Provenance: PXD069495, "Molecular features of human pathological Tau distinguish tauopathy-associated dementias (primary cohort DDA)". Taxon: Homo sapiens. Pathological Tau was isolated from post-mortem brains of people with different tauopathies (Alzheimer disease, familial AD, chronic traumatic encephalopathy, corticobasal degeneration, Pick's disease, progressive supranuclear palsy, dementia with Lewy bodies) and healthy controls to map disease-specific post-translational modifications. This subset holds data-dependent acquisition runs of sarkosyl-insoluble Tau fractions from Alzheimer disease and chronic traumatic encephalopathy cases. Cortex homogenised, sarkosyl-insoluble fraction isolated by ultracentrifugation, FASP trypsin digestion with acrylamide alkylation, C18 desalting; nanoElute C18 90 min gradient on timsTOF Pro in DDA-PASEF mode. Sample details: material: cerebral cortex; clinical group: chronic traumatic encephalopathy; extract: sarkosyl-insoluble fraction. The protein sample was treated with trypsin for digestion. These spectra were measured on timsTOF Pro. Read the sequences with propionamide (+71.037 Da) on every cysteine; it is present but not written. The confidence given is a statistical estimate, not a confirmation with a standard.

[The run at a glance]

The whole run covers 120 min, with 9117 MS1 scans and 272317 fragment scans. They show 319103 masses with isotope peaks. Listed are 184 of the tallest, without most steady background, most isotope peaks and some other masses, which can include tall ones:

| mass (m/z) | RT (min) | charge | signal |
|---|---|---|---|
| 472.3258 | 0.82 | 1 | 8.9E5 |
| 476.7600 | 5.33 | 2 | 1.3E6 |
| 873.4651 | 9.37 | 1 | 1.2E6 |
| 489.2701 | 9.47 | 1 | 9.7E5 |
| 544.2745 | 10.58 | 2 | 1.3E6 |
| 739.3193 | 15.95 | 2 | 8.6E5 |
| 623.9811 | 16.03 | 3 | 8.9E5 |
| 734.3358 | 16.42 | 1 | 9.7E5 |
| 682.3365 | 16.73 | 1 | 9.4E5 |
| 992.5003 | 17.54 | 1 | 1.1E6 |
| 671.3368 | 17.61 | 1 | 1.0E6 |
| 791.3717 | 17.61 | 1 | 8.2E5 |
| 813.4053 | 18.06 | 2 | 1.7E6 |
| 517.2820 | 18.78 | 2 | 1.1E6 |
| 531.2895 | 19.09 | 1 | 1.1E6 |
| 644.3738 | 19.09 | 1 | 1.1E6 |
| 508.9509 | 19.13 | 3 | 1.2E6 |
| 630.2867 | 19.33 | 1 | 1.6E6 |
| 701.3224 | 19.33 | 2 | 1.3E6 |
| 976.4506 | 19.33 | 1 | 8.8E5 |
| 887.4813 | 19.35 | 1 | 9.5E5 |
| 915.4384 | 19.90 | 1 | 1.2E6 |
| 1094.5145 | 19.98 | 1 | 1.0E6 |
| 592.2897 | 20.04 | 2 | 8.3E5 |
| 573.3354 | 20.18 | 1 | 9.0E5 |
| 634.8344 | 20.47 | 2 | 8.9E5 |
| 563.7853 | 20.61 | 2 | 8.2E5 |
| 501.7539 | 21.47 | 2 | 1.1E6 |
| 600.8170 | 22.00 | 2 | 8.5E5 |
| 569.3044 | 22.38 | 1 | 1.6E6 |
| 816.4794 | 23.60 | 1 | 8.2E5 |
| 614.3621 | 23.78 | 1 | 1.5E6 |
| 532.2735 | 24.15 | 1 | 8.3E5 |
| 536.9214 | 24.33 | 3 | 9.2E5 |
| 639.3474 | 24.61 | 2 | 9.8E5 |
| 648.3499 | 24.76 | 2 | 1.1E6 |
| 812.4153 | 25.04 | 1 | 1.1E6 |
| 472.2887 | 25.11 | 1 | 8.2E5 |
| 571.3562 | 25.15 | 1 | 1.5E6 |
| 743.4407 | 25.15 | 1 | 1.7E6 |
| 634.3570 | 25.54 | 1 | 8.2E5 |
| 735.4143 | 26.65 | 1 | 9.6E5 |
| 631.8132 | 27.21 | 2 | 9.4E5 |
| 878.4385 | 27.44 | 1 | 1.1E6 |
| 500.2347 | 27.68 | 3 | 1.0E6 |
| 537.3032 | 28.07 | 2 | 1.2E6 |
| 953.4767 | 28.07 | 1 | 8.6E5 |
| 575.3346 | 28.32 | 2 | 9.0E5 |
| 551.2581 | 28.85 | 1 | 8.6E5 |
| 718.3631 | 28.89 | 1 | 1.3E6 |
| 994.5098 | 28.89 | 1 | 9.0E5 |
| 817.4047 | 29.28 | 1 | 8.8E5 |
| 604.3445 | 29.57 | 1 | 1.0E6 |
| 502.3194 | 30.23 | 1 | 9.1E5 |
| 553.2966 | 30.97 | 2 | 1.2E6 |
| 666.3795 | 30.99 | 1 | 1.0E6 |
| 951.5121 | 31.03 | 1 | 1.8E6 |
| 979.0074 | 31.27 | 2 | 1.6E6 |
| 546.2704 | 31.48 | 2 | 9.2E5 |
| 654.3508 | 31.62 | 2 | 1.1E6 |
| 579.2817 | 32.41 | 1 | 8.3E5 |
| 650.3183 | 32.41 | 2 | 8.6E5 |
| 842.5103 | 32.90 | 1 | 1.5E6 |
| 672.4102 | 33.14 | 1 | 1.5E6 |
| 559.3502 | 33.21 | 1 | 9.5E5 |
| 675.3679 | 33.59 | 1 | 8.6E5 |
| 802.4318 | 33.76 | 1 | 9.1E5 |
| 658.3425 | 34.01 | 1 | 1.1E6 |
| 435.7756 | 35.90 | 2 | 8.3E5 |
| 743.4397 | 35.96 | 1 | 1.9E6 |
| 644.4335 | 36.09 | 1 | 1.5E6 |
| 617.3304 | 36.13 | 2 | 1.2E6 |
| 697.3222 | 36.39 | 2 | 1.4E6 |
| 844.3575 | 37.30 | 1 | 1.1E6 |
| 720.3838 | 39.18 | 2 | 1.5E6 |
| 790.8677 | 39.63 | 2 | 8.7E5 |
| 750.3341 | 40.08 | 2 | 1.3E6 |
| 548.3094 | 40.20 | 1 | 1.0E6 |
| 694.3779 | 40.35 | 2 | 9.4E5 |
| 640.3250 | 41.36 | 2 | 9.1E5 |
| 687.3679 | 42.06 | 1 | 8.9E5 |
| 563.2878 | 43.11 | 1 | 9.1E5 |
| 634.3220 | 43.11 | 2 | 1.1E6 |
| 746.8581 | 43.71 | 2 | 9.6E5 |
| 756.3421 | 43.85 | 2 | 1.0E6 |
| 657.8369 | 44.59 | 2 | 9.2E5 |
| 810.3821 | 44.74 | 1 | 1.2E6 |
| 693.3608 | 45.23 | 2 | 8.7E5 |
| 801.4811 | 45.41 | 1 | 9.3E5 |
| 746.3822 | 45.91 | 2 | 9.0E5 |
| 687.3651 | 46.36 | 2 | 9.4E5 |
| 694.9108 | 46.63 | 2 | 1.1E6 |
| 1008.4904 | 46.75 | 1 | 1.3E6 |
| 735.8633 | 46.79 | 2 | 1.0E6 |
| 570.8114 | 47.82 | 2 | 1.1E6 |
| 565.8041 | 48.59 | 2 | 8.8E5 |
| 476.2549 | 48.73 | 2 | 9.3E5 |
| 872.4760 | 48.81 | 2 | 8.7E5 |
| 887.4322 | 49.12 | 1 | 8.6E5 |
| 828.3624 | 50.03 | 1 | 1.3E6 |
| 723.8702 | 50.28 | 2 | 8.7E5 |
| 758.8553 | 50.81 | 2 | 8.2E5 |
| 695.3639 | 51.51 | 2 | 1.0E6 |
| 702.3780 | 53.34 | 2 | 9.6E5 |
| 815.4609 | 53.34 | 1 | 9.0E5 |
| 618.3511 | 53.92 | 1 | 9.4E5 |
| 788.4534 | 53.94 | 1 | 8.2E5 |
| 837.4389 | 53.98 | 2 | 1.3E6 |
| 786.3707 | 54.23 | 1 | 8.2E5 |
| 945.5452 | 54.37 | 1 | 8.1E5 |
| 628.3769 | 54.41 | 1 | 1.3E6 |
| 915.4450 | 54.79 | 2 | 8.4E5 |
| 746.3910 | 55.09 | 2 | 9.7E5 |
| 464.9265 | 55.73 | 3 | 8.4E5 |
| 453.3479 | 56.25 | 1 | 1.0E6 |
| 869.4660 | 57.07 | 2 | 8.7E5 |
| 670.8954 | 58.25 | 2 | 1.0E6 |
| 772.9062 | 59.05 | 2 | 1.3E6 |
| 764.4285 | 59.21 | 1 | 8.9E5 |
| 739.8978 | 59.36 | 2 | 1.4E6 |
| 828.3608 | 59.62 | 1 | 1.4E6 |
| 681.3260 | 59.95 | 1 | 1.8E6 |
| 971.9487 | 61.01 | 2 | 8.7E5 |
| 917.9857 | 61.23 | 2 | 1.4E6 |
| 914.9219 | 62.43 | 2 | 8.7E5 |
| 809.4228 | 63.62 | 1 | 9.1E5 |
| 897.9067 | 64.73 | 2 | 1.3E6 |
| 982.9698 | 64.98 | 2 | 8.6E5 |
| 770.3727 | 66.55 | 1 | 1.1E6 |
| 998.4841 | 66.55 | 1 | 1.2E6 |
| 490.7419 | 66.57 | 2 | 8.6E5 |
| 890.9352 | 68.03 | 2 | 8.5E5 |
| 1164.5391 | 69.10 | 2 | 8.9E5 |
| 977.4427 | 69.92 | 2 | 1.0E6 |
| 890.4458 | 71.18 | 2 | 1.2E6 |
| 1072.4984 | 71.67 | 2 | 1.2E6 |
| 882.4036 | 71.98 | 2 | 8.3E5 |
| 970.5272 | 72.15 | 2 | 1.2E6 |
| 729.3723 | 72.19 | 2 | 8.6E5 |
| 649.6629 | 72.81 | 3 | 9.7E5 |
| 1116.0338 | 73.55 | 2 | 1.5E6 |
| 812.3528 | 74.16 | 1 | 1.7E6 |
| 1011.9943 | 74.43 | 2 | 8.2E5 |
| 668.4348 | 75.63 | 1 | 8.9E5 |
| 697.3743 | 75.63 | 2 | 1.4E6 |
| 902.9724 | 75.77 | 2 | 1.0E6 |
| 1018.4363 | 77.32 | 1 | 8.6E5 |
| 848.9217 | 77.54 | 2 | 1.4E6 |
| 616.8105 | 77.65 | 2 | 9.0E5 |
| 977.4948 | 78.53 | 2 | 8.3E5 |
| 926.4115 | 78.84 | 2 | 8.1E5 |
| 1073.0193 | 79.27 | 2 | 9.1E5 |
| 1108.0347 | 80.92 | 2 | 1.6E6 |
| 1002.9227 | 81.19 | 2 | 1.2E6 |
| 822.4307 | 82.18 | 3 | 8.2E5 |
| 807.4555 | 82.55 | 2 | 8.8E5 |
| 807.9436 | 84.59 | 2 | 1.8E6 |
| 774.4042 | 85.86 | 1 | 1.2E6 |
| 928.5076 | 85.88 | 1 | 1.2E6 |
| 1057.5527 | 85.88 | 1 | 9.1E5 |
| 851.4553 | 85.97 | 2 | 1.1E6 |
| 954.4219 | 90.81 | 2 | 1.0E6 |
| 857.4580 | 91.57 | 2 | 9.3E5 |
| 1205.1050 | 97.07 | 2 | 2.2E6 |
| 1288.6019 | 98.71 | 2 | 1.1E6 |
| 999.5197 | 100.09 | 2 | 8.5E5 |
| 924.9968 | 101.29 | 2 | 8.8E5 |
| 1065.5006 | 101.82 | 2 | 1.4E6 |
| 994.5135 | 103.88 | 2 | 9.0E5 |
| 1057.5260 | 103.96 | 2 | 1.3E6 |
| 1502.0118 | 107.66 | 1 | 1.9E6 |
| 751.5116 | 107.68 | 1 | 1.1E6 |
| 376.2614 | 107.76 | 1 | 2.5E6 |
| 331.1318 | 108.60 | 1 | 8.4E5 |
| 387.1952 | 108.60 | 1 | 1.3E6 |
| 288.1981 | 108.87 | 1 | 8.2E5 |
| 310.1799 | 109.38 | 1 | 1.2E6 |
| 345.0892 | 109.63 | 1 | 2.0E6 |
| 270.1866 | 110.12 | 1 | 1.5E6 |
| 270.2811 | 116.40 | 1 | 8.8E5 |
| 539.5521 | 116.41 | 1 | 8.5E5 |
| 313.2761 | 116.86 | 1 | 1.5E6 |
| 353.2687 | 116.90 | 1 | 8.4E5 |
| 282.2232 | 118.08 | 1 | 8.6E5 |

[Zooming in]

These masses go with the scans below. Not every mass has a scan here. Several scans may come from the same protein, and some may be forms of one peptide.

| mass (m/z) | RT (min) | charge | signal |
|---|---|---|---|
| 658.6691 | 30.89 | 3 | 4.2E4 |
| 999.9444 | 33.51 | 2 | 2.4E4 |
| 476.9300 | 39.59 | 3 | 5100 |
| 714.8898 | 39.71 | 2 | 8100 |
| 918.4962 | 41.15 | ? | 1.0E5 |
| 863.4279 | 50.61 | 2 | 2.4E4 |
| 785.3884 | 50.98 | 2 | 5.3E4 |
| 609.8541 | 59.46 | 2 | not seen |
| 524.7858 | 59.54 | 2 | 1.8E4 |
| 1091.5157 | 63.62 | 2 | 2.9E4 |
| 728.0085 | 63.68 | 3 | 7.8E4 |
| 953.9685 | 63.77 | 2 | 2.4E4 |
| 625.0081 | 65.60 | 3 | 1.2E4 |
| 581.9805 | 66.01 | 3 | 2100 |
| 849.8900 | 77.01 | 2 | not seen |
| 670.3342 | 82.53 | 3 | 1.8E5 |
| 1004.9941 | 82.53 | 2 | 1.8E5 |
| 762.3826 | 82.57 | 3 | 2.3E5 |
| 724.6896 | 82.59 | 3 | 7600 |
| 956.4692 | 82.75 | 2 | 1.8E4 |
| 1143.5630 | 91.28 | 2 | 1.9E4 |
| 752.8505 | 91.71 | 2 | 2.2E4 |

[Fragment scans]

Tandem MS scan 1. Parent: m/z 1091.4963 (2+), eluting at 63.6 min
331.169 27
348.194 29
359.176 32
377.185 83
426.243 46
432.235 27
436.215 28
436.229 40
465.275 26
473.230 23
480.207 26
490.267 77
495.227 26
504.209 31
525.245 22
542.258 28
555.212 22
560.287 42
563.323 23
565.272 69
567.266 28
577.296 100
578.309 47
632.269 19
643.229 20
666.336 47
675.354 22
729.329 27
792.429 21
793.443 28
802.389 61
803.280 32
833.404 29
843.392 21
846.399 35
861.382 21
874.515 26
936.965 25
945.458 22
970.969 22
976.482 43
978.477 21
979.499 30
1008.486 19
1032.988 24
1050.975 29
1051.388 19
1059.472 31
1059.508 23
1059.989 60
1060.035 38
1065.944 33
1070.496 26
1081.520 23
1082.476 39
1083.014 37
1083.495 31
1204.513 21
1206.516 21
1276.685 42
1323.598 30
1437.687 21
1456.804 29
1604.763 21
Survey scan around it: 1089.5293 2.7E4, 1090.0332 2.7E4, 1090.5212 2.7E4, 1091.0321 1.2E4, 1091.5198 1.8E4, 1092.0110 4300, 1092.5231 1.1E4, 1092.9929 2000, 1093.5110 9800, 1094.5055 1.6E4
Interpreted peaks:
436.229 → y3 +NFR
565.272 → y4 +E
978.477 → y7 +LHY
504.209 → b4
632.269 → b5 +Q
1204.513 → b10
Top candidate: M(+15.99)QDLQEVTQDLHYENFR (confidence 0.45)

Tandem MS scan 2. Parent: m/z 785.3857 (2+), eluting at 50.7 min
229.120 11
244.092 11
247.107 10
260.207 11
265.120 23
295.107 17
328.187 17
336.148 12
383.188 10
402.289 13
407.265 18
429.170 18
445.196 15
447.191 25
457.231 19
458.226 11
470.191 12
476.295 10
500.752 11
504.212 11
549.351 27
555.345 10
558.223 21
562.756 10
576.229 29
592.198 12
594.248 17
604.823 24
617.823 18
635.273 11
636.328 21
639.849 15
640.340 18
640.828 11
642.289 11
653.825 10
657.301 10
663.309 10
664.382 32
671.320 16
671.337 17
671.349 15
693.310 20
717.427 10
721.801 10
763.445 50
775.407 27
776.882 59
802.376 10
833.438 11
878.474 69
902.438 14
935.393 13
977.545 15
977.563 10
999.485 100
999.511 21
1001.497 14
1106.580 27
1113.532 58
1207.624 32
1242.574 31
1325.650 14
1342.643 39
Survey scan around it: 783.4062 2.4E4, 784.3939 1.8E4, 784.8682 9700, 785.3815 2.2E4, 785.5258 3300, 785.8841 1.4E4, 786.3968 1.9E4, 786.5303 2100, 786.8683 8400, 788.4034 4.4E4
Interpreted peaks:
407.265 → y3 +FLK
636.328 → y5 +ND
902.438 → y7 +EH
999.485 → y8 +P
1113.532 → y9 +N
1242.574 → y10 +E
671.320 → y11(2+) +V
229.120 → b2 +VE
328.187 → b3 +V
457.231 → b4 +E
470.191 → int ENPE
Top candidate: VEVENPEHNDFLK (confidence 0.99)

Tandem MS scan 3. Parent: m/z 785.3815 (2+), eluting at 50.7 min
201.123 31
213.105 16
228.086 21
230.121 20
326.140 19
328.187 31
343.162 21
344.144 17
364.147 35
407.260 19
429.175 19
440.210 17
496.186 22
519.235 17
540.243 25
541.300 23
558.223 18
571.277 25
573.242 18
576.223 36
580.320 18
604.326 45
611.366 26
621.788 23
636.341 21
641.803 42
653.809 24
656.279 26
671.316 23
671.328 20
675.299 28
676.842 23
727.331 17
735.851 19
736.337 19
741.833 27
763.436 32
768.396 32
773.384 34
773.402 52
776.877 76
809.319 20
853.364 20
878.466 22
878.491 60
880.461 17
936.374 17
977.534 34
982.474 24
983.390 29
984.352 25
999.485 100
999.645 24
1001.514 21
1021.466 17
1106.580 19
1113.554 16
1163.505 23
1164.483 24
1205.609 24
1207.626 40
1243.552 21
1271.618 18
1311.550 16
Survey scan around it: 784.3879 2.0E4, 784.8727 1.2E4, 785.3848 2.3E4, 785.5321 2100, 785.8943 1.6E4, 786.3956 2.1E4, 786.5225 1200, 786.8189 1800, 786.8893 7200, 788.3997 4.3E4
Same precursor as scan 2 and at about the same time. Recurring here: scan 2's b3, y3, y5, y8, y9 and y11(2+).
Interpreted peaks:
407.260 → y3 +FLK
636.341 → y5 +ND
773.402 → y6 +H
999.485 → y8 +PE
1113.554 → y9 +N
621.788 → y10(2+) +E
671.328 → y11(2+) +V
735.851 → y12(2+) +E
328.187 → b3 +VEV
571.277 → b5 +EN
1163.505 → b10
982.474 → y8-NH3
727.331 → y12-NH3(2+)
573.242 → b10-H2O(2+)
201.123 → a2
776.877 → p-NH3(2+)
343.162 → int VEN
Top candidate: VEVENPEHNDFLK (confidence 0.99)

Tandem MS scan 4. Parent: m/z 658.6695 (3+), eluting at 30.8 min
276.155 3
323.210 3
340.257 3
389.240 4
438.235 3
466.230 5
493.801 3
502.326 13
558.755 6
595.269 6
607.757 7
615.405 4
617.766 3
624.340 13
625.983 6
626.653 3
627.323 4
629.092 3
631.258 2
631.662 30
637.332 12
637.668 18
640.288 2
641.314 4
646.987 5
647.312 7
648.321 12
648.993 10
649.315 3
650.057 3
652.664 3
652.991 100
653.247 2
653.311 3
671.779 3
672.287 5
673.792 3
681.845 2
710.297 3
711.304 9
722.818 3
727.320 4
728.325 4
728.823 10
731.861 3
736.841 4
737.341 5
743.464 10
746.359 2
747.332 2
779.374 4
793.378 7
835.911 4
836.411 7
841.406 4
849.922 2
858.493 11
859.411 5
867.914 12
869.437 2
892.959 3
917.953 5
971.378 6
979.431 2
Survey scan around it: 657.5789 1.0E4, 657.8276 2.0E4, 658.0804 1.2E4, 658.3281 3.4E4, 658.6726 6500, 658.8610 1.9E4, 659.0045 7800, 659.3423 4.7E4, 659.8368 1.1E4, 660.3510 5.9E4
Interpreted peaks:
276.155 → y2 +EK
389.240 → y3 +L
502.326 → y4 +L
615.405 → y5 +I
743.464 → y6 +Q
858.493 → y7 +D
493.801 → y8(2+) +K
558.755 → b9(2+)
736.841 → b12(2+) +DQI
793.378 → b13(2+) +L
849.922 → b14(2+) +L
971.378 → b8-NH3
607.757 → b10-NH3(2+)
671.779 → b11-NH3(2+)
728.325 → b12-NH3(2+)
841.406 → b14-NH3(2+)
652.664 → p-H2O(3+)
652.991 → p-NH3(3+)
340.257 → int ILL
737.341 → b12(2+) isotope
Top candidate: (+27.99)-KVENEDMNKDQILLEK (confidence 0.30); alternatively K(+27.99)VENEDMNKDQILLEK (confidence 0.10)

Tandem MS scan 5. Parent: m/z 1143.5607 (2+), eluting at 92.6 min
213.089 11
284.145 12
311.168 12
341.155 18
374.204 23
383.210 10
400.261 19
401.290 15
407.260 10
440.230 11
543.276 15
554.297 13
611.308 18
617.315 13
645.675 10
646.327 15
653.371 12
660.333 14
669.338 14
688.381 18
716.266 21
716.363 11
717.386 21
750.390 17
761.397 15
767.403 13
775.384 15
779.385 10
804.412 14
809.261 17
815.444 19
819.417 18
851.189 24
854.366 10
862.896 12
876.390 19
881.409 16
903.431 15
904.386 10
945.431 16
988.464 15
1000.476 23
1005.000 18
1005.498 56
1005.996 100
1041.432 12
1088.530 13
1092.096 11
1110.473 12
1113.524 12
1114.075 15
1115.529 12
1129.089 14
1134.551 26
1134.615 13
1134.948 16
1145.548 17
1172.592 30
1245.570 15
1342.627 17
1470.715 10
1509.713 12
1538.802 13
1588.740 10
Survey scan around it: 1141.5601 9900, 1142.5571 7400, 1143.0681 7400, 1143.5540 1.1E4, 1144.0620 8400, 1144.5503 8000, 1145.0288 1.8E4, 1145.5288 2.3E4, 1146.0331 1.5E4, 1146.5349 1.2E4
Interpreted peaks:
407.260 → y3 +FLK
903.431 → y7
1000.476 → y8 +P
1342.627 → y11 +VEN
1005.498 → y17(2+)
374.204 → b3 +LYP
617.315 → b5 +WG
716.363 → b6 +V
815.444 → b7 +V
1172.592 → b10 +EVE
688.381 → a6
1134.551 → p-H2O(2+)
440.230 → int PWGV
1005.996 → y17(2+) isotope
Top candidate: LYPWGVVEVENPEHN(+0.98)DFLK (confidence 0.80)

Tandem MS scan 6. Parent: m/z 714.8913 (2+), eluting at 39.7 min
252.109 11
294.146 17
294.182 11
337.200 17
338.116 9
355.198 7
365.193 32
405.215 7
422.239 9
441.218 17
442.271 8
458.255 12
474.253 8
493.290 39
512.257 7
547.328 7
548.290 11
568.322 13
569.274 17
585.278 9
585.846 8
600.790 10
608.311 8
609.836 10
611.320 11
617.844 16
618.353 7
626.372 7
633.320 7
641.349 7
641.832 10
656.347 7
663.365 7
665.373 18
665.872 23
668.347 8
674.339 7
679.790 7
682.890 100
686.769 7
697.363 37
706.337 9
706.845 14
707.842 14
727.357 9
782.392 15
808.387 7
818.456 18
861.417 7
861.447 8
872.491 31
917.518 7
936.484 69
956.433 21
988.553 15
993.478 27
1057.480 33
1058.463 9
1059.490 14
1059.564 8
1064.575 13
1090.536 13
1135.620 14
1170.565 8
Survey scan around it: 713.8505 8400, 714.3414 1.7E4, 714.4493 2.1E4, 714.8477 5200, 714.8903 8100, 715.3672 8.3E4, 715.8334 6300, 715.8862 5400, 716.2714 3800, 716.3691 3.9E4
Interpreted peaks:
294.146 → y2 +M(+15.99)K
441.218 → y3 +F
512.257 → y4 +A
611.320 → y5 +V
936.484 → y8 +PLD
1064.575 → y9 +K
617.844 → y11(2+) +GL
252.109 → b3 +GHG
365.193 → b4 +L
493.290 → b5 +K
818.456 → b8 +PLD
917.518 → b9 +V
988.553 → b10 +A
1135.620 → b11 +F
568.322 → b11(2+)
641.832 → b12(2+) +M(+15.99)
872.491 → y8-CH4SO
585.846 → y11-CH4SO(2+)
633.320 → b12-NH3(2+)
337.200 → a4
682.890 → p-CH4SO(2+)
Top candidate: GHGLKPLDVAFM(+15.99)K (confidence 0.99)

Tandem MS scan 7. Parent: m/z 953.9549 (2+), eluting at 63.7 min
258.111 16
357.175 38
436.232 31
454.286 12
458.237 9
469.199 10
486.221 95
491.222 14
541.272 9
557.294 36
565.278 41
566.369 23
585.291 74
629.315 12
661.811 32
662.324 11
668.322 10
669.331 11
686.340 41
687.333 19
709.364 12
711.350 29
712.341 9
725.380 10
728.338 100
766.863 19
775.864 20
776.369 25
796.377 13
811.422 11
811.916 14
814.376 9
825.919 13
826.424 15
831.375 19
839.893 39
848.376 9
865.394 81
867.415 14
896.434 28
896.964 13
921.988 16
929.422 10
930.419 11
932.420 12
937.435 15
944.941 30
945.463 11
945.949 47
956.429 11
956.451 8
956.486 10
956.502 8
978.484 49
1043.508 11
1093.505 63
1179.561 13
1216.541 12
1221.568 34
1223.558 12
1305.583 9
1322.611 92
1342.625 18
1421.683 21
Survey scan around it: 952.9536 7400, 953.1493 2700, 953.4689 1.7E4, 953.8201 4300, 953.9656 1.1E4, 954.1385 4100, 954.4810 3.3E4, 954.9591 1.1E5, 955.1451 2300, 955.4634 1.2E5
Interpreted peaks:
436.232 → y3 +NFR
565.278 → y4 +E
728.338 → y5 +Y
865.394 → y6 +H
978.484 → y7 +L
1093.505 → y8 +D
1221.568 → y9 +Q
1322.611 → y10 +T
661.811 → y10(2+)
1421.683 → y11 +V
711.350 → y11(2+)
775.864 → y12(2+) +E
839.893 → y13(2+) +Q
896.434 → y14(2+) +L
357.175 → b3 +DLQ
486.221 → b4 +E
585.291 → b5 +V
686.340 → b6 +T
929.422 → b8 +QD
1179.561 → b10 +LH
1342.625 → b11 +Y
848.376 → y6-NH3
1305.583 → y10-NH3
766.863 → y12-H2O(2+)
831.375 → y13-NH3(2+)
469.199 → b4-NH3
668.322 → b6-H2O
796.377 → b7-H2O
557.294 → a5
944.941 → p-H2O(2+)
258.111 → int QE
776.369 → y12(2+) isotope
930.419 → b8 isotope
Top candidate: DLQEVTQDLHYENFR (confidence 0.99)

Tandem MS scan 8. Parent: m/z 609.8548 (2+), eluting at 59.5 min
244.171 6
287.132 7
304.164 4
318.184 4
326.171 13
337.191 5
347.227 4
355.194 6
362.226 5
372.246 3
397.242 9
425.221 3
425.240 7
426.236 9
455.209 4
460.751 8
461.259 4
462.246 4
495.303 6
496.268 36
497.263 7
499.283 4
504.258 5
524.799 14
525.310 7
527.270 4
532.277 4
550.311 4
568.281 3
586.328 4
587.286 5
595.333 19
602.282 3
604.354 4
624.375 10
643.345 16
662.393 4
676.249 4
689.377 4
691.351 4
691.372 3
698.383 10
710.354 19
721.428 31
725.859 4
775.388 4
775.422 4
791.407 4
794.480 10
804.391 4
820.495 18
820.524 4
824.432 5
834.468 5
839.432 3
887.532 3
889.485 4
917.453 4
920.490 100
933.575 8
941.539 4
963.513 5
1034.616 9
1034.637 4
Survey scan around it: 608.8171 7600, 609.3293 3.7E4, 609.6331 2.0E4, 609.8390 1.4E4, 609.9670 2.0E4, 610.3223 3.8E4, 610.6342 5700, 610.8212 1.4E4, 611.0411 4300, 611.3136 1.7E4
Interpreted peaks:
425.221 → y3 +FMK
496.268 → y4 +A
595.333 → y5 +V
710.354 → y6 +D
920.490 → y8 +PL
460.751 → y8(2+)
524.799 → y9(2+) +K
624.375 → b6
362.226 → b7(2+) +V
794.480 → b8 +A
941.539 → b9 +F
318.184 → int VAF
326.171 → int PLD
425.240 → int PLDV
643.345 → int PLDVAF
Top candidate: GLKPLDVAFMK (confidence 0.99)

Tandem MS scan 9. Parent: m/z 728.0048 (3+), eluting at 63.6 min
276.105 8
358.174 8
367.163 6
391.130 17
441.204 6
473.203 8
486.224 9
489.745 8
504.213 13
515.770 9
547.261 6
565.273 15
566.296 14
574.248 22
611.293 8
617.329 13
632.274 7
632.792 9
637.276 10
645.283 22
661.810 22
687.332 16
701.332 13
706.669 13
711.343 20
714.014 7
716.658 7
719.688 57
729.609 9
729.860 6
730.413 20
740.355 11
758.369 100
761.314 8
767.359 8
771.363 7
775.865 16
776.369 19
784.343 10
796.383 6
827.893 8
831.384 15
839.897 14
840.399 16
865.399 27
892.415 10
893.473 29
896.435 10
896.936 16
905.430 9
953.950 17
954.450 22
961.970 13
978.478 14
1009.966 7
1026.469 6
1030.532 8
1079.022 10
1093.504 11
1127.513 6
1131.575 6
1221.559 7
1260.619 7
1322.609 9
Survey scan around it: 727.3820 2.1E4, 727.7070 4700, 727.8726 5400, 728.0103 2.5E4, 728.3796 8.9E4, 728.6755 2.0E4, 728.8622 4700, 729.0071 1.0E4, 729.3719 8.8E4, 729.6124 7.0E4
Compared with scan 7, the neutral mass is about 275.10 Da heavier. Recurring here: that scan's y8, y9, y10, y10(2+), y11(2+), y12(2+), y13(2+) and y14(2+). Moved by the same mass: that scan's b3 to 632.274 (b5 here), b4 to 761.314 (b6 here).
Interpreted peaks:
565.273 → y4
865.399 → y6 +HY
978.478 → y7 +L
489.745 → y7(2+)
1093.504 → y8 +D
547.261 → y8(2+)
1221.559 → y9 +Q
611.293 → y9(2+)
1322.609 → y10 +T
661.810 → y10(2+)
711.343 → y11(2+) +V
775.865 → y12(2+) +E
839.897 → y13(2+) +Q
896.435 → y14(2+) +L
953.950 → y15(2+) +D
276.105 → b2 +M(+15.99)Q
391.130 → b3 +D
504.213 → b4 +L
632.274 → b5 +Q
761.314 → b6 +E
767.359 → y12-NH3(2+)
831.384 → y13-NH3(2+)
796.383 → b7-CH4SO
706.669 → p-CH4SO(3+)
486.224 → int DLQE
776.369 → y12(2+) isotope
840.399 → y13(2+) isotope
896.936 → y14(2+) isotope
954.450 → y15(2+) isotope
Top candidate: M(+15.99)QDLQEVTQDLHYENFR (confidence 0.99)

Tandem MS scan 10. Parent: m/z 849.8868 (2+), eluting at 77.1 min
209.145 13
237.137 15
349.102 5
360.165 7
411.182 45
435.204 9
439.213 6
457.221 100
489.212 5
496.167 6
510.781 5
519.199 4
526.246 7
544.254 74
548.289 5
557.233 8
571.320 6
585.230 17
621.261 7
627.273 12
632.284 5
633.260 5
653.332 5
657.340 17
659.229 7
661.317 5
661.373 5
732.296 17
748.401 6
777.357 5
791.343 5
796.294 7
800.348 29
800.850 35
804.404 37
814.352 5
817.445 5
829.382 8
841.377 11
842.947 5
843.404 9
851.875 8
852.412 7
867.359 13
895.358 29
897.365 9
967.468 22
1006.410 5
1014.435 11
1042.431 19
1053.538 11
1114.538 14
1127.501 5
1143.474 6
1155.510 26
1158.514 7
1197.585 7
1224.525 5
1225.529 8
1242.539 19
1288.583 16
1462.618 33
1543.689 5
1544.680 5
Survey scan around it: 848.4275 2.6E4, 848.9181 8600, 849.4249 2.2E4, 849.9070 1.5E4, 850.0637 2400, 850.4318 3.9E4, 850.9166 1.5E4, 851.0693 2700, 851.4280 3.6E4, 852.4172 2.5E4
Interpreted peaks:
360.165 → y3 +FGH
457.221 → y4 +P
544.254 → y5 +S
657.340 → y6 +I
804.404 → y7 +F
967.468 → y8 +Y
1114.538 → y9 +F
1288.583 → y10 +C
1462.618 → y11 +C
800.348 → y12(2+) +H
237.137 → b2 +VH
411.182 → b3 +C
585.230 → b4 +C
732.296 → b5 +F
895.358 → b6 +Y
1042.431 → b7 +F
1155.510 → b8 +I
1242.539 → b9 +S
1543.689 → b12 +PFG
526.246 → y5-H2O
791.343 → y12-H2O(2+)
1224.525 → b9-H2O
557.233 → a4
867.359 → a6
1014.435 → a7
841.377 → p-NH3(2+)
349.102 → int CC
496.167 → int CCF
659.229 → int CCFY
800.850 → y12(2+) isotope
1225.529 → b9-H2O isotope
1544.680 → b12 isotope
Top candidate: VHCCFYFISPFGH (confidence 0.99)

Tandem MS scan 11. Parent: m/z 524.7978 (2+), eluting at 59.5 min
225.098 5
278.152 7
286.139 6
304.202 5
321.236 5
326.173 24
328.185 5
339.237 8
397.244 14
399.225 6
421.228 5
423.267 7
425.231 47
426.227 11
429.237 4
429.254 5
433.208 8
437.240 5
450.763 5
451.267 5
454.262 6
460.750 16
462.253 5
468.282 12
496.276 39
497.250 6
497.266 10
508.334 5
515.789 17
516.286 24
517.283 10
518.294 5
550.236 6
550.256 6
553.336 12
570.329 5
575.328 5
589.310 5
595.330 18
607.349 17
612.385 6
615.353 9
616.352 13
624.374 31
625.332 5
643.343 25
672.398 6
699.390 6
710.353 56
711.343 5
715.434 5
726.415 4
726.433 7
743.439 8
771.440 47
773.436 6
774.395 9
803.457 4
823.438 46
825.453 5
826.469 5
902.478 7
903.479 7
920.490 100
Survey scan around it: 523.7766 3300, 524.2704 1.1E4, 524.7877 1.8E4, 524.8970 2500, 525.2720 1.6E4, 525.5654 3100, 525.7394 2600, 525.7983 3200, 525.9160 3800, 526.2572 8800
Relative to scan 8, the neutral mass is about 170.11 Da lighter. Recurring here: that scan's y5, y6, y8 and y8(2+). Moved by the same mass: scan 8's b6 to 454.262 (b4 here), b8 to 624.374 (b6 here), b9 to 771.440 (b7 here).
Interpreted peaks:
278.152 → y2 +MK
595.330 → y5 +VAF
710.353 → y6 +D
823.438 → y7 +L
920.490 → y8 +P
460.750 → y8(2+)
339.237 → b3 +KPL
454.262 → b4 +D
553.336 → b5 +V
624.374 → b6 +A
771.440 → b7 +F
902.478 → b8 +M
903.479 → y8-NH3
437.240 → b4-NH3
607.349 → b6-NH3
743.439 → a7
515.789 → p-H2O(2+)
516.286 → p-NH3(2+)
286.139 → int DVA
326.173 → int PLD
328.185 → int LDV
399.225 → int LDVA
433.208 → int DVAF
496.276 → int PLDVA
643.343 → int PLDVAF
Top candidate: KPLDVAFMK (confidence 0.99)

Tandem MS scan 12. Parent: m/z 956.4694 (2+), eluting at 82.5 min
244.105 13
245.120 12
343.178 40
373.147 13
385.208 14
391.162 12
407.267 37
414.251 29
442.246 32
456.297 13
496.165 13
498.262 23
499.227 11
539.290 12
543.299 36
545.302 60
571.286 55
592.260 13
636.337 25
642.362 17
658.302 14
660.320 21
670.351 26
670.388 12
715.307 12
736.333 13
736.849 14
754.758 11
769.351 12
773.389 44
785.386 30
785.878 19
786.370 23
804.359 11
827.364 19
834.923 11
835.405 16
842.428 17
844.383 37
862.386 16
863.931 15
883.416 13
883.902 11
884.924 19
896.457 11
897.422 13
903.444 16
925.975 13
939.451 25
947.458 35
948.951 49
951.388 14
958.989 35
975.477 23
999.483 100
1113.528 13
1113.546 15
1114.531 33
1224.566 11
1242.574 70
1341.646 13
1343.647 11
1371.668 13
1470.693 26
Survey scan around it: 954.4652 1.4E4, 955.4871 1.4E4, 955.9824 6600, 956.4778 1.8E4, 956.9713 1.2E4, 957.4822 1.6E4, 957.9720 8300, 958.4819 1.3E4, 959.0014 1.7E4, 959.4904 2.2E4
Compared with scan 2, this peptide measures about 342.17 Da heavier. Recurring here: scan 2's y3, y5, y8, y9 and y10. Shifted by that mass: scan 2's b2 to 571.286 (b5 here), b3 to 670.351 (b6 here).
Interpreted peaks:
407.267 → y3 +FLK
636.337 → y5 +ND
773.389 → y6 +H
999.483 → y8 +PE
1113.528 → y9 +N
1242.574 → y10 +E
1341.646 → y11 +V
1470.693 → y12 +E
785.386 → y13(2+) +V
834.923 → y14(2+) +V
244.105 → b2 +WG
343.178 → b3 +V
442.246 → b4 +V
571.286 → b5 +E
670.351 → b6 +V
883.416 → b15(2+)
1224.566 → y10-H2O
414.251 → a4
642.362 → a6
947.458 → p-H2O(2+)
385.208 → int GVVE
Top candidate: WGVVEVENPEHNDFLK (confidence 0.99)

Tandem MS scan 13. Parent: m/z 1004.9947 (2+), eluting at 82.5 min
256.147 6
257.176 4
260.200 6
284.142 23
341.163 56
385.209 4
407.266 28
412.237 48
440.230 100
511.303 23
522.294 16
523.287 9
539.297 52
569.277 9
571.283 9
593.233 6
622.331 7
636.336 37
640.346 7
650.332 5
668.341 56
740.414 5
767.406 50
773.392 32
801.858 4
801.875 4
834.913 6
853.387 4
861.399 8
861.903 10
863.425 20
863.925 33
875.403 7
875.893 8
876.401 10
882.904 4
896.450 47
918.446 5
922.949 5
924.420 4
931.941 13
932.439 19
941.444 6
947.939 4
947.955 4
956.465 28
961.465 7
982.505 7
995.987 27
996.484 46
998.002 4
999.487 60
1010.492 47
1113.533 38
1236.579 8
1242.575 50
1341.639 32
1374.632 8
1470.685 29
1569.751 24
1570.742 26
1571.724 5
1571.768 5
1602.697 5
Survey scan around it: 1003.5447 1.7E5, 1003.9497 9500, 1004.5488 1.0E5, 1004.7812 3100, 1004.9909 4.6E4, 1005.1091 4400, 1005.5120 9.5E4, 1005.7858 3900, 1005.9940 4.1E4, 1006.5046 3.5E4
Compared with scan 12, the neutral mass is about 97.05 Da heavier. Recurring here: scan 12's y5, y6, y8, y9, y10, y11, y12 and y14(2+). Shifted by that mass: scan 12's b2 to 341.163 (b3 here), b3 to 440.230 (b4 here), b4 to 539.297 (b5 here), b5 to 668.341 (b6 here), b6 to 767.406 (b7 here).
Interpreted peaks:
260.200 → y2 +LK
407.266 → y3 +F
522.294 → y4 +D
636.336 → y5 +N
773.392 → y6 +H
999.487 → y8 +PE
1113.533 → y9 +N
1242.575 → y10 +E
1341.639 → y11 +V
1470.685 → y12 +E
1569.751 → y13 +V
834.913 → y14(2+) +V
863.425 → y15(2+) +G
956.465 → y16(2+) +W
284.142 → b2 +PW
341.163 → b3 +G
440.230 → b4 +V
539.297 → b5 +V
668.341 → b6 +E
767.406 → b7 +V
896.450 → b8 +E
1010.492 → b9 +N
1236.579 → b11 +PE
1602.697 → b14 +HND
801.858 → b14(2+)
875.403 → b15(2+) +F
931.941 → b16(2+) +L
947.955 → y16-NH3(2+)
650.332 → b6-H2O
256.147 → a2
412.237 → a4
511.303 → a5
640.346 → a6
982.505 → a9
995.987 → p-H2O(2+)
996.484 → p-NH3(2+)
385.209 → int GVVE
593.233 → int PEHND
863.925 → y15(2+) isotope
932.439 → b16(2+) isotope
1570.742 → y13 isotope
Top candidate: PWGVVEVENPEHNDFLK (confidence 0.99)

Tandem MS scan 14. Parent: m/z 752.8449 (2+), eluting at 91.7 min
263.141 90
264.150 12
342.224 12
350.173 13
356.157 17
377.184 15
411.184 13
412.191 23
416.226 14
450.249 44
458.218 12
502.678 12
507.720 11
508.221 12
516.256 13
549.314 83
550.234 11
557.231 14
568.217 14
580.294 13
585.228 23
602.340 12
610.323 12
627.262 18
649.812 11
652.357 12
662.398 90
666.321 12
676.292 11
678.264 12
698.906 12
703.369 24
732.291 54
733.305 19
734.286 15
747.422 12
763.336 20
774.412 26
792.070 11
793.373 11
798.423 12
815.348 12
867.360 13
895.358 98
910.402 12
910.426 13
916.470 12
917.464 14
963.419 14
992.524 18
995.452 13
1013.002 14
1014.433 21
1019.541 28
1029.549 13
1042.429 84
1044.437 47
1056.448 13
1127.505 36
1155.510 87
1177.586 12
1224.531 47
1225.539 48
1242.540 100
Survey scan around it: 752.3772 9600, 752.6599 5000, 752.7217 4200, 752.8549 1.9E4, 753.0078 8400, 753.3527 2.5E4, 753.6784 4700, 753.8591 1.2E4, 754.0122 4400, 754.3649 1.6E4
Relative to scan 10, the neutral mass is about 194.08 Da lighter. Recurring here: scan 10's b3, b4, b5, b6, b7, b8 and b9. Moved by the same mass: that scan's y4 to 263.141 (y2 here), y5 to 350.173 (y3 here), y7 to 610.323 (y5 here).
Interpreted peaks:
263.141 → y2 +PF
350.173 → y3 +S
610.323 → y5 +FI
411.184 → b3 +VHC
585.228 → b4 +C
732.291 → b5 +F
895.358 → b6 +Y
1042.429 → b7 +F
1155.510 → b8 +I
1242.540 → b9 +S
1224.531 → b9-H2O
557.231 → a4
867.360 → a6
1014.433 → a7
1225.539 → b9-H2O isotope
Top candidate: VHCCFYFISPF (confidence 0.99)

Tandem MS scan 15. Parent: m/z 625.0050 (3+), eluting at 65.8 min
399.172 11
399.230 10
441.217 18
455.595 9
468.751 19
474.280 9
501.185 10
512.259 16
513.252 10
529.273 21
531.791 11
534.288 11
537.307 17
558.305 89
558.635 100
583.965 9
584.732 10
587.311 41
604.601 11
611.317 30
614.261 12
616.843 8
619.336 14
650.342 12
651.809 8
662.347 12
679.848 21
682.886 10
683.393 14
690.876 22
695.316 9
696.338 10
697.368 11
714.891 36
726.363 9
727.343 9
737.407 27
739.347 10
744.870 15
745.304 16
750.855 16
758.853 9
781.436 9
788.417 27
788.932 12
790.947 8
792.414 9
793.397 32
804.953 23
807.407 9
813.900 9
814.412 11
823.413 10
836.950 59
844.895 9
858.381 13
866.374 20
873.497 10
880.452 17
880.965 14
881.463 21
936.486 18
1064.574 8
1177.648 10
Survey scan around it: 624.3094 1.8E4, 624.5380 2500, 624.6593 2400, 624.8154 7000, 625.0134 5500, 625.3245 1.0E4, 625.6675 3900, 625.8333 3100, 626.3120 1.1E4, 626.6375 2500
Against scan 6, this peptide measures about 444.23 Da heavier. Recurring here: that scan's y3, y4, y5, y8 and y9. Shifted by that mass: scan 6's b3 to 696.338 (b7 here).
Interpreted peaks:
441.217 → y3 +FM(+15.99)K
512.259 → y4 +A
611.317 → y5 +V
726.363 → y6 +D
936.486 → y8 +PL
468.751 → y8(2+)
1064.574 → y9 +K
1177.648 → y10 +L
714.891 → y13(2+) +GHG
788.417 → y14(2+) +F
836.950 → y15(2+) +P
558.305 → y15(3+)
880.452 → y16(2+) +S
587.311 → y16(3+)
696.338 → b7
662.347 → y6-CH4SO
682.886 → y13-CH4SO(2+)
804.953 → y15-CH4SO(2+)
781.436 → b15-H2O(2+)
619.336 → p-NH3(3+)
558.635 → y15(3+) isotope
683.393 → y13-CH4SO(2+) isotope
Top candidate: ISPFGHGLKPLDVAFM(+15.99)K (confidence 0.99)

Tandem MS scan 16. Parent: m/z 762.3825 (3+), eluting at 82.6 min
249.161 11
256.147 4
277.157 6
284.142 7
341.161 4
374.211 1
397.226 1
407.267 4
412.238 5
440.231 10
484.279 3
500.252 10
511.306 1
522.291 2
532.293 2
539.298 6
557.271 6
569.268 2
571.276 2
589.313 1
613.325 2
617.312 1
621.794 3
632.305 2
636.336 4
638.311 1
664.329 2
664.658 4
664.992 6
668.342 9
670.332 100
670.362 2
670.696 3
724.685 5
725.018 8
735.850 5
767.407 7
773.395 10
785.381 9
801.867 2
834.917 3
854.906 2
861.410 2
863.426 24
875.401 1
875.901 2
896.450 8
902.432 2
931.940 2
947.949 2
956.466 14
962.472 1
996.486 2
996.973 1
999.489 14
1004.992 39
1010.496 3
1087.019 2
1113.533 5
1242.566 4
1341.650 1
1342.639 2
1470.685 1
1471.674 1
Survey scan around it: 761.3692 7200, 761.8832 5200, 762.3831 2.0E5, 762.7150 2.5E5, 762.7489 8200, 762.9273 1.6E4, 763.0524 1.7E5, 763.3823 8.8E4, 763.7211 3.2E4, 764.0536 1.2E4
Against scan 13, the neutral mass is about 276.15 Da heavier. The peaks in common include scan 13's y8, y9, y10, y11, y12, y14(2+), y15(2+) and y16(2+). Moved by the same mass: scan 13's b3 to 617.312 (b5 here).
Interpreted peaks:
407.267 → y3 +FLK
522.291 → y4 +D
636.336 → y5 +N
773.395 → y6 +H
902.432 → y7 +E
999.489 → y8 +P
500.252 → y8(2+)
1113.533 → y9 +N
557.271 → y9(2+)
1242.566 → y10 +E
621.794 → y10(2+)
1341.650 → y11 +V
1470.685 → y12 +E
735.850 → y12(2+)
785.381 → y13(2+) +V
834.917 → y14(2+) +V
863.426 → y15(2+) +G
956.466 → y16(2+) +W
1004.992 → y17(2+) +P
670.332 → y17(3+)
724.685 → y18(3+) +Y
277.157 → b2 +LY
374.211 → b3 +P
617.312 → b5 +WG
854.906 → y15-NH3(2+)
947.949 → y16-NH3(2+)
996.486 → y17-NH3(2+)
249.161 → a2
589.313 → a5
256.147 → int PW-CO
284.142 → int PW
341.161 → int PWG
440.231 → int PWGV
539.298 → int PWGVV
668.342 → int PWGVVE
725.018 → y18(3+) isotope
Top candidate: LYPWGVVEVENPEHNDFLK (confidence 0.99)

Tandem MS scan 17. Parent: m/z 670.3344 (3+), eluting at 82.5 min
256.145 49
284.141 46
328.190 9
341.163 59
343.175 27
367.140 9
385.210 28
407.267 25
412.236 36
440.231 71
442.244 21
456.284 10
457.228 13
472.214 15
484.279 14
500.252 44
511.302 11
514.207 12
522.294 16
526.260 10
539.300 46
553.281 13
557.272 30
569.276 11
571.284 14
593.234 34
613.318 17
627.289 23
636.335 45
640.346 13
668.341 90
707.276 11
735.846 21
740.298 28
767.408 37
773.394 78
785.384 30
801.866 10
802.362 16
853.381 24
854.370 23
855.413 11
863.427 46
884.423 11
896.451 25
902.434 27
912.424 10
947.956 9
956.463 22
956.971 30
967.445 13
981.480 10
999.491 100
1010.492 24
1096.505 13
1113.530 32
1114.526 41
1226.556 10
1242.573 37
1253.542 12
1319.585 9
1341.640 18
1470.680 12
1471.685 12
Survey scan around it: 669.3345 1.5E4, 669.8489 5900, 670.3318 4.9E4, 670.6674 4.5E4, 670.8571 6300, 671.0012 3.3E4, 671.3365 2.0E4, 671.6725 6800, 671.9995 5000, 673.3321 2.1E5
Same neutral mass as scan 13, in a different charge state and at about the same time. The peaks in common include that scan's y6, y8, y9, y10, y11, y12, y15(2+) and y16(2+).
Interpreted peaks:
407.267 → y3 +FLK
522.294 → y4 +D
636.335 → y5 +N
773.394 → y6 +H
902.434 → y7 +E
999.491 → y8 +P
500.252 → y8(2+)
1113.530 → y9 +N
557.272 → y9(2+)
1242.573 → y10 +E
1341.640 → y11 +V
1470.680 → y12 +E
735.846 → y12(2+)
785.384 → y13(2+) +V
863.427 → y15(2+) +GV
956.463 → y16(2+) +W
284.141 → b2 +PW
341.163 → b3 +G
440.231 → b4 +V
539.300 → b5 +V
668.341 → b6 +E
767.408 → b7 +V
896.451 → b8 +E
1010.492 → b9 +N
801.866 → b14(2+)
884.423 → y7-H2O
981.480 → y8-H2O
1096.505 → y9-NH3
947.956 → y16-NH3(2+)
256.145 → a2
412.236 → a4
511.302 → a5
640.346 → a6
328.190 → int VVE
343.175 → int WGV
367.140 → int HND
385.210 → int GVVE
442.244 → int WGVV
457.228 → int VEVE
514.207 → int HNDF
593.234 → int PEHND
740.298 → int PEHNDF
802.362 → b14(2+) isotope
956.971 → y16(2+) isotope
1114.526 → y9 isotope
1471.685 → y12 isotope
Top candidate: PWGVVEVENPEHNDFLK (confidence 0.99)

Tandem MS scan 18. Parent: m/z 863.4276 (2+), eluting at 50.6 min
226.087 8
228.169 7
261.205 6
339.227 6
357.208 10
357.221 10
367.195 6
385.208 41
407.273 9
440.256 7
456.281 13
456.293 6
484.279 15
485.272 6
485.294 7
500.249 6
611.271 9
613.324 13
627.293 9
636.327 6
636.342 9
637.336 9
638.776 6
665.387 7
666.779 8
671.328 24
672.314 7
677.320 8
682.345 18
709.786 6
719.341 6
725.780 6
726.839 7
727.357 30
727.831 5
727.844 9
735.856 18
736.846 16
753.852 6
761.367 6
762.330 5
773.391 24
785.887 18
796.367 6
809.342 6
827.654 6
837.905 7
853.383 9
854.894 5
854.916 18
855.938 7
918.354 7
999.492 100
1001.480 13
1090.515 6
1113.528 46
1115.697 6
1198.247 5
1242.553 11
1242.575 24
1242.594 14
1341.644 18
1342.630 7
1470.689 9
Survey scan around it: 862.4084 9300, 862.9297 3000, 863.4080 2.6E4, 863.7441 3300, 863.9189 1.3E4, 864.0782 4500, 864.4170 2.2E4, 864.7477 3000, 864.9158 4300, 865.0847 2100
Compared with scan 2, the neutral mass is about 156.08 Da heavier. The peaks in common include that scan's y3, y5, y8, y9, y10 and y11(2+). Moved by the same mass: scan 2's b2 to 385.208 (b4 here), b3 to 484.279 (b5 here), b4 to 613.324 (b6 here).
Interpreted peaks:
407.273 → y3 +FLK
636.342 → y5 +ND
773.391 → y6 +H
999.492 → y8 +PE
500.249 → y8(2+)
1113.528 → y9 +N
1242.575 → y10 +E
1341.644 → y11 +V
671.328 → y11(2+)
1470.689 → y12 +E
735.856 → y12(2+)
385.208 → b4
484.279 → b5 +V
613.324 → b6 +E
727.357 → b7 +N
1090.515 → b10 +PEH
726.839 → y12-H2O(2+)
367.195 → b4-H2O
228.169 → a3
456.281 → a5
854.916 → p-NH3(2+)
Top candidate: GVVEVENPEHNDFLK (confidence 0.99)

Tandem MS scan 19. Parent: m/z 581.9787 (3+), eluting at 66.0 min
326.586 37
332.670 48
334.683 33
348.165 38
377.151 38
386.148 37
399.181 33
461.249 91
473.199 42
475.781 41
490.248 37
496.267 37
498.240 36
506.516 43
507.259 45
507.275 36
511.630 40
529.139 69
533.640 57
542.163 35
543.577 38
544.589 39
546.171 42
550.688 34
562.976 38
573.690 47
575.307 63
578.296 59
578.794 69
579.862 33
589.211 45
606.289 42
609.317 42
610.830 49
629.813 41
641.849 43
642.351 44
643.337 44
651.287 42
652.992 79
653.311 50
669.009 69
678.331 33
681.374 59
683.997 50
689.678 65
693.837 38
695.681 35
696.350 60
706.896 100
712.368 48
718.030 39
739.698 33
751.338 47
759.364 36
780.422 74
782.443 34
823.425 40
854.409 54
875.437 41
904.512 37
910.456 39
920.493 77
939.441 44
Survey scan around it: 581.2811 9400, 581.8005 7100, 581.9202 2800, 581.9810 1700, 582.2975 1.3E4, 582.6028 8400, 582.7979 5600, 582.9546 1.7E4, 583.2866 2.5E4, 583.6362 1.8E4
Interpreted peaks:
496.267 → y4
823.425 → y7 +LDV
920.493 → y8 +P
706.896 → y13(2+)
780.422 → y14(2+) +F
696.350 → b7
461.249 → b9(2+) +KP
575.307 → b11(2+) +LD
578.296 → y5-NH3
678.331 → b7-H2O
399.181 → int FGHG
609.317 → int PFGHGL
Top candidate: SPFGHGLKPLDVAFMK (confidence 0.70)

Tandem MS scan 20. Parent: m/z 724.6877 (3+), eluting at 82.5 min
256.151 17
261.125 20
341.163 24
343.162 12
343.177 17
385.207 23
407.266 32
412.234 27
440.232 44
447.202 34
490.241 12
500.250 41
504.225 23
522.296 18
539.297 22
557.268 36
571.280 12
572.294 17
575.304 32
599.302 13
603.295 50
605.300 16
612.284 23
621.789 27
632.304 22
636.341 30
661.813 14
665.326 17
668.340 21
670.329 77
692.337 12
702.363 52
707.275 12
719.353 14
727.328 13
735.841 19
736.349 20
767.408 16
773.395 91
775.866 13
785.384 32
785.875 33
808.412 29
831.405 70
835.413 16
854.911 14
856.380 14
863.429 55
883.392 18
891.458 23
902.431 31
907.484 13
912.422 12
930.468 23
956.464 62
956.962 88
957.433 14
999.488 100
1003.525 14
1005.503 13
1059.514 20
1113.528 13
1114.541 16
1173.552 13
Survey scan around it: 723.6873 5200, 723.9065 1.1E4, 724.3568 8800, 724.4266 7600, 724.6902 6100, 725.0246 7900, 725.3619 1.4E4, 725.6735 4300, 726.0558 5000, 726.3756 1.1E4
Relative to scan 16, the neutral mass is about 113.08 Da lighter. The two peak together, so the shorter may have broken off the longer in the ion source. Shared peaks include that scan's y9, y9(2+), y10(2+), y12(2+), y13(2+), y15(2+), y16(2+) and y17(3+). Shifted by that mass: that scan's b3 to 261.125 (b2 here), b5 to 504.225 (b4 here).
Interpreted peaks:
407.266 → y3 +FLK
522.296 → y4 +D
636.341 → y5 +N
773.395 → y6 +H
902.431 → y7 +E
999.488 → y8 +P
500.250 → y8(2+)
1113.528 → y9 +N
557.268 → y9(2+)
621.789 → y10(2+) +E
735.841 → y12(2+) +EV
785.384 → y13(2+) +V
863.429 → y15(2+) +GV
956.464 → y16(2+) +W
670.329 → y17(3+) +P
261.125 → b2 +YP
447.202 → b3 +W
504.225 → b4 +G
603.295 → b5 +V
702.363 → b6 +V
831.405 → b7 +E
930.468 → b8 +V
1059.514 → b9 +E
1173.552 → b10 +N
883.392 → b15(2+)
727.328 → y12-NH3(2+)
854.911 → y15-NH3(2+)
341.163 → int PWG
343.162 → int VEN
343.177 → int WGV
385.207 → int GVVE
440.232 → int PWGV
539.297 → int PWGVV
668.340 → int PWGVVE
736.349 → y12(2+) isotope
956.962 → y16(2+) isotope
1114.541 → y9 isotope
Top candidate: YPWGVVEVENPEHNDFLK (confidence 0.70); alternatively PYWGVVEVENPEHNDFLK (confidence 0.30)

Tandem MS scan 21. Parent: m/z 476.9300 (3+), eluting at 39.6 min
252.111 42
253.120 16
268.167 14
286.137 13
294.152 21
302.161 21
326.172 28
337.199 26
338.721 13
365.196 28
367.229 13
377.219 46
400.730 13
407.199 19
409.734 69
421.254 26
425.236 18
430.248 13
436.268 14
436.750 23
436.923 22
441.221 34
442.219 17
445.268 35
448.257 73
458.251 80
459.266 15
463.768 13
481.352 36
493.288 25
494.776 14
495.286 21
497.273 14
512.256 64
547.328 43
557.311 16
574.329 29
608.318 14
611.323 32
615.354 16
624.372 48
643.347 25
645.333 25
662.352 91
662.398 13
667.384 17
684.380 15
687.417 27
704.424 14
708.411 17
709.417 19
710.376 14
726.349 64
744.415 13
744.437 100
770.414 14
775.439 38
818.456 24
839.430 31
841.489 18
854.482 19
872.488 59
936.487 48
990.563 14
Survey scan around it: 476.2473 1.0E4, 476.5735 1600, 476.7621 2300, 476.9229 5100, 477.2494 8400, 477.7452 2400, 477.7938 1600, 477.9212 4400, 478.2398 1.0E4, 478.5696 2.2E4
Same neutral mass as scan 6, in a different charge state and at about the same time. The peaks in common include scan 6's b4, b5, b8, y2, y3, y4, y5 and y8.
Interpreted peaks:
294.152 → y2 +M(+15.99)K
441.221 → y3 +F
512.256 → y4 +A
611.323 → y5 +V
726.349 → y6 +D
839.430 → y7 +L
936.487 → y8 +P
252.111 → b3 +GHG
365.196 → b4 +L
493.288 → b5 +K
818.456 → b8 +PLD
409.734 → b8(2+)
459.266 → b9(2+) +V
494.776 → b10(2+) +A
377.219 → y3-CH4SO
448.257 → y4-CH4SO
547.328 → y5-CH4SO
662.352 → y6-CH4SO
775.439 → y7-CH4SO
872.488 → y8-CH4SO
400.730 → b8-H2O(2+)
337.199 → a4
326.172 → int PLD
436.268 → int HGLK
643.347 → int PLDVAF
Top candidate: GHGLKPLDVAFM(+15.99)K (confidence 0.99)

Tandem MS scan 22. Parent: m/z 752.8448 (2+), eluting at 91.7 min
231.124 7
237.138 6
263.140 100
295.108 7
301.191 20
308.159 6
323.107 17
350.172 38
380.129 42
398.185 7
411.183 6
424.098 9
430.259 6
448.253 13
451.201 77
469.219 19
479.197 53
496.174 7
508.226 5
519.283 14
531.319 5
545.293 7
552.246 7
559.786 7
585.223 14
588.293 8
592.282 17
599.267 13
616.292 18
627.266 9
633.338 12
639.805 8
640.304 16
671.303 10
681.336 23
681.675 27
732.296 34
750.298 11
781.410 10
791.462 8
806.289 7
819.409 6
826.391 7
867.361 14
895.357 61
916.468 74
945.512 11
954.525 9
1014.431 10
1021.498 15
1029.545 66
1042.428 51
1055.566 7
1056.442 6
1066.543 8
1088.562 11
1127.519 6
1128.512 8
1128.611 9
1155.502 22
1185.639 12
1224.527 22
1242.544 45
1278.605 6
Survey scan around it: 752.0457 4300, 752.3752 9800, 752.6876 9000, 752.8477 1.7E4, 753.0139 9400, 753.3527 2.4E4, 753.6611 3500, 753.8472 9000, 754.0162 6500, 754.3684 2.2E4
Same precursor as scan 14 and at about the same time. The peaks in common include that scan's b4, b5, b6, b7, b8, b9, y2 and y3.
Interpreted peaks:
263.140 → y2 +PF
350.172 → y3 +S
237.138 → b2 +VH
411.183 → b3 +C
585.223 → b4 +C
732.296 → b5 +F
895.357 → b6 +Y
1042.428 → b7 +F
1155.502 → b8 +I
1242.544 → b9 +S
1224.527 → b9-H2O
867.361 → a6
1014.431 → a7
1127.519 → a8
Top candidate: VHCCFYFISPF (confidence 0.99)

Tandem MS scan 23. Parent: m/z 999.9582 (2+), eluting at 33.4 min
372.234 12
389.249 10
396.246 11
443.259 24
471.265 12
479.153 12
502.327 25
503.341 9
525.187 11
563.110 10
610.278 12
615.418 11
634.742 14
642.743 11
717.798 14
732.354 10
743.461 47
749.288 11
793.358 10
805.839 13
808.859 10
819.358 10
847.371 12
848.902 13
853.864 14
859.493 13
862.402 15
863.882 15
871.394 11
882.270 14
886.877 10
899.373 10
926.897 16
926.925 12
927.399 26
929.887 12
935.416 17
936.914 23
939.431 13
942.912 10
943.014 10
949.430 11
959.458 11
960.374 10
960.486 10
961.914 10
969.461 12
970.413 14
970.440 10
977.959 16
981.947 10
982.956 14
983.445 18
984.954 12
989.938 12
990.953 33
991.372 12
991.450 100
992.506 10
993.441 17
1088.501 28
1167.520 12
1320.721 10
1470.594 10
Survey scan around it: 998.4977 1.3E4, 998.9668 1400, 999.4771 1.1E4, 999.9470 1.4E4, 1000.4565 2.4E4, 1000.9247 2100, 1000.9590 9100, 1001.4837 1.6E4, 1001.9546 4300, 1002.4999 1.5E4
Interpreted peaks:
502.327 → y4
615.418 → y5 +I
743.461 → y6 +Q
471.265 → b4
749.288 → b12(2+)
805.839 → b13(2+) +L
926.897 → b15(2+) +LE
927.399 → y15-NH3(2+)
853.864 → b14-NH3(2+)
443.259 → a4
990.953 → p-H2O(2+)
991.450 → p-NH3(2+)
Top candidate: KVENEDMNKDQILLEK with an iron(III) ion in place of three protons (+52.911 Da) (unlocalised) (confidence 0.30)

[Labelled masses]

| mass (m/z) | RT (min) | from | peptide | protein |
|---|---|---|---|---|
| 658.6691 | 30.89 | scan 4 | (+27.99)-KVENEDMNKDQILLEK (only a guess) | SEPTIN2, if the peptide is right |
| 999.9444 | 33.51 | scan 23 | KVENEDMNKDQILLEK + an iron(III) ion in place of three protons (+52.911 Da) (site open) (only a guess) | SEPTIN2, if the peptide is right |
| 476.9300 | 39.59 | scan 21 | GHGLKPLDVAFM(+15.99)K | SEPTIN2 |
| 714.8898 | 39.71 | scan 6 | GHGLKPLDVAFM(+15.99)K | SEPTIN2 |
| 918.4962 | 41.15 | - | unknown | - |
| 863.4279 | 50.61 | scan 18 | GVVEVENPEHNDFLK | SEPTIN2 |
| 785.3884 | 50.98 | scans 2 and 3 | VEVENPEHNDFLK | SEPTIN2 |
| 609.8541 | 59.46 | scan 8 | GLKPLDVAFMK | SEPTIN2 |
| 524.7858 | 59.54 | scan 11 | KPLDVAFMK | SEPTIN2 |
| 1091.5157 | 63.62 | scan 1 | M(+15.99)QDLQEVTQDLHYENFR (only a guess) | SEPTIN2, if the peptide is right |
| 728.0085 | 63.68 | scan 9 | M(+15.99)QDLQEVTQDLHYENFR | SEPTIN2 |
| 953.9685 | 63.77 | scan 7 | DLQEVTQDLHYENFR | SEPTIN2 |
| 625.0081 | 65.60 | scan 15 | ISPFGHGLKPLDVAFM(+15.99)K | SEPTIN2 |
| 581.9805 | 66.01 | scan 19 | SPFGHGLKPLDVAFMK (uncertain) | SEPTIN2, if the peptide is right |
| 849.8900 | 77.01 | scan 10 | VHCCFYFISPFGH | SEPTIN2 |
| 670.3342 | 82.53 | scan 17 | PWGVVEVENPEHNDFLK | SEPTIN2 |
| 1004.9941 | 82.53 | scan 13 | PWGVVEVENPEHNDFLK | SEPTIN2 |
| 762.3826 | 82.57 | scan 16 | LYPWGVVEVENPEHNDFLK | SEPTIN2 |
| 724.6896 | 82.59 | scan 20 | YPWGVVEVENPEHNDFLK (uncertain) | SEPTIN2, if the peptide is right |
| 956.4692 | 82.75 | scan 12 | WGVVEVENPEHNDFLK | SEPTIN2 |
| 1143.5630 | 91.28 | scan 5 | LYPWGVVEVENPEHN(+0.98)DFLK (uncertain) | SEPTIN2, if the peptide is right |
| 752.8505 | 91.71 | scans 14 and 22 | VHCCFYFISPF | SEPTIN2 |

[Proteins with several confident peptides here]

- Scans 2, 3, 6, 7, 8, 9, 10, 11, 12, 13, 14, 15, 16, 17, 18, 21 and 22: 13 peptides of Septin-2 (SEPTIN2, Q15019). These scans cover residues 146-169, 257-275 and 284-300 of its 361 residues. Scans 1, 4, 5, 19, 20 and 23 may belong here too.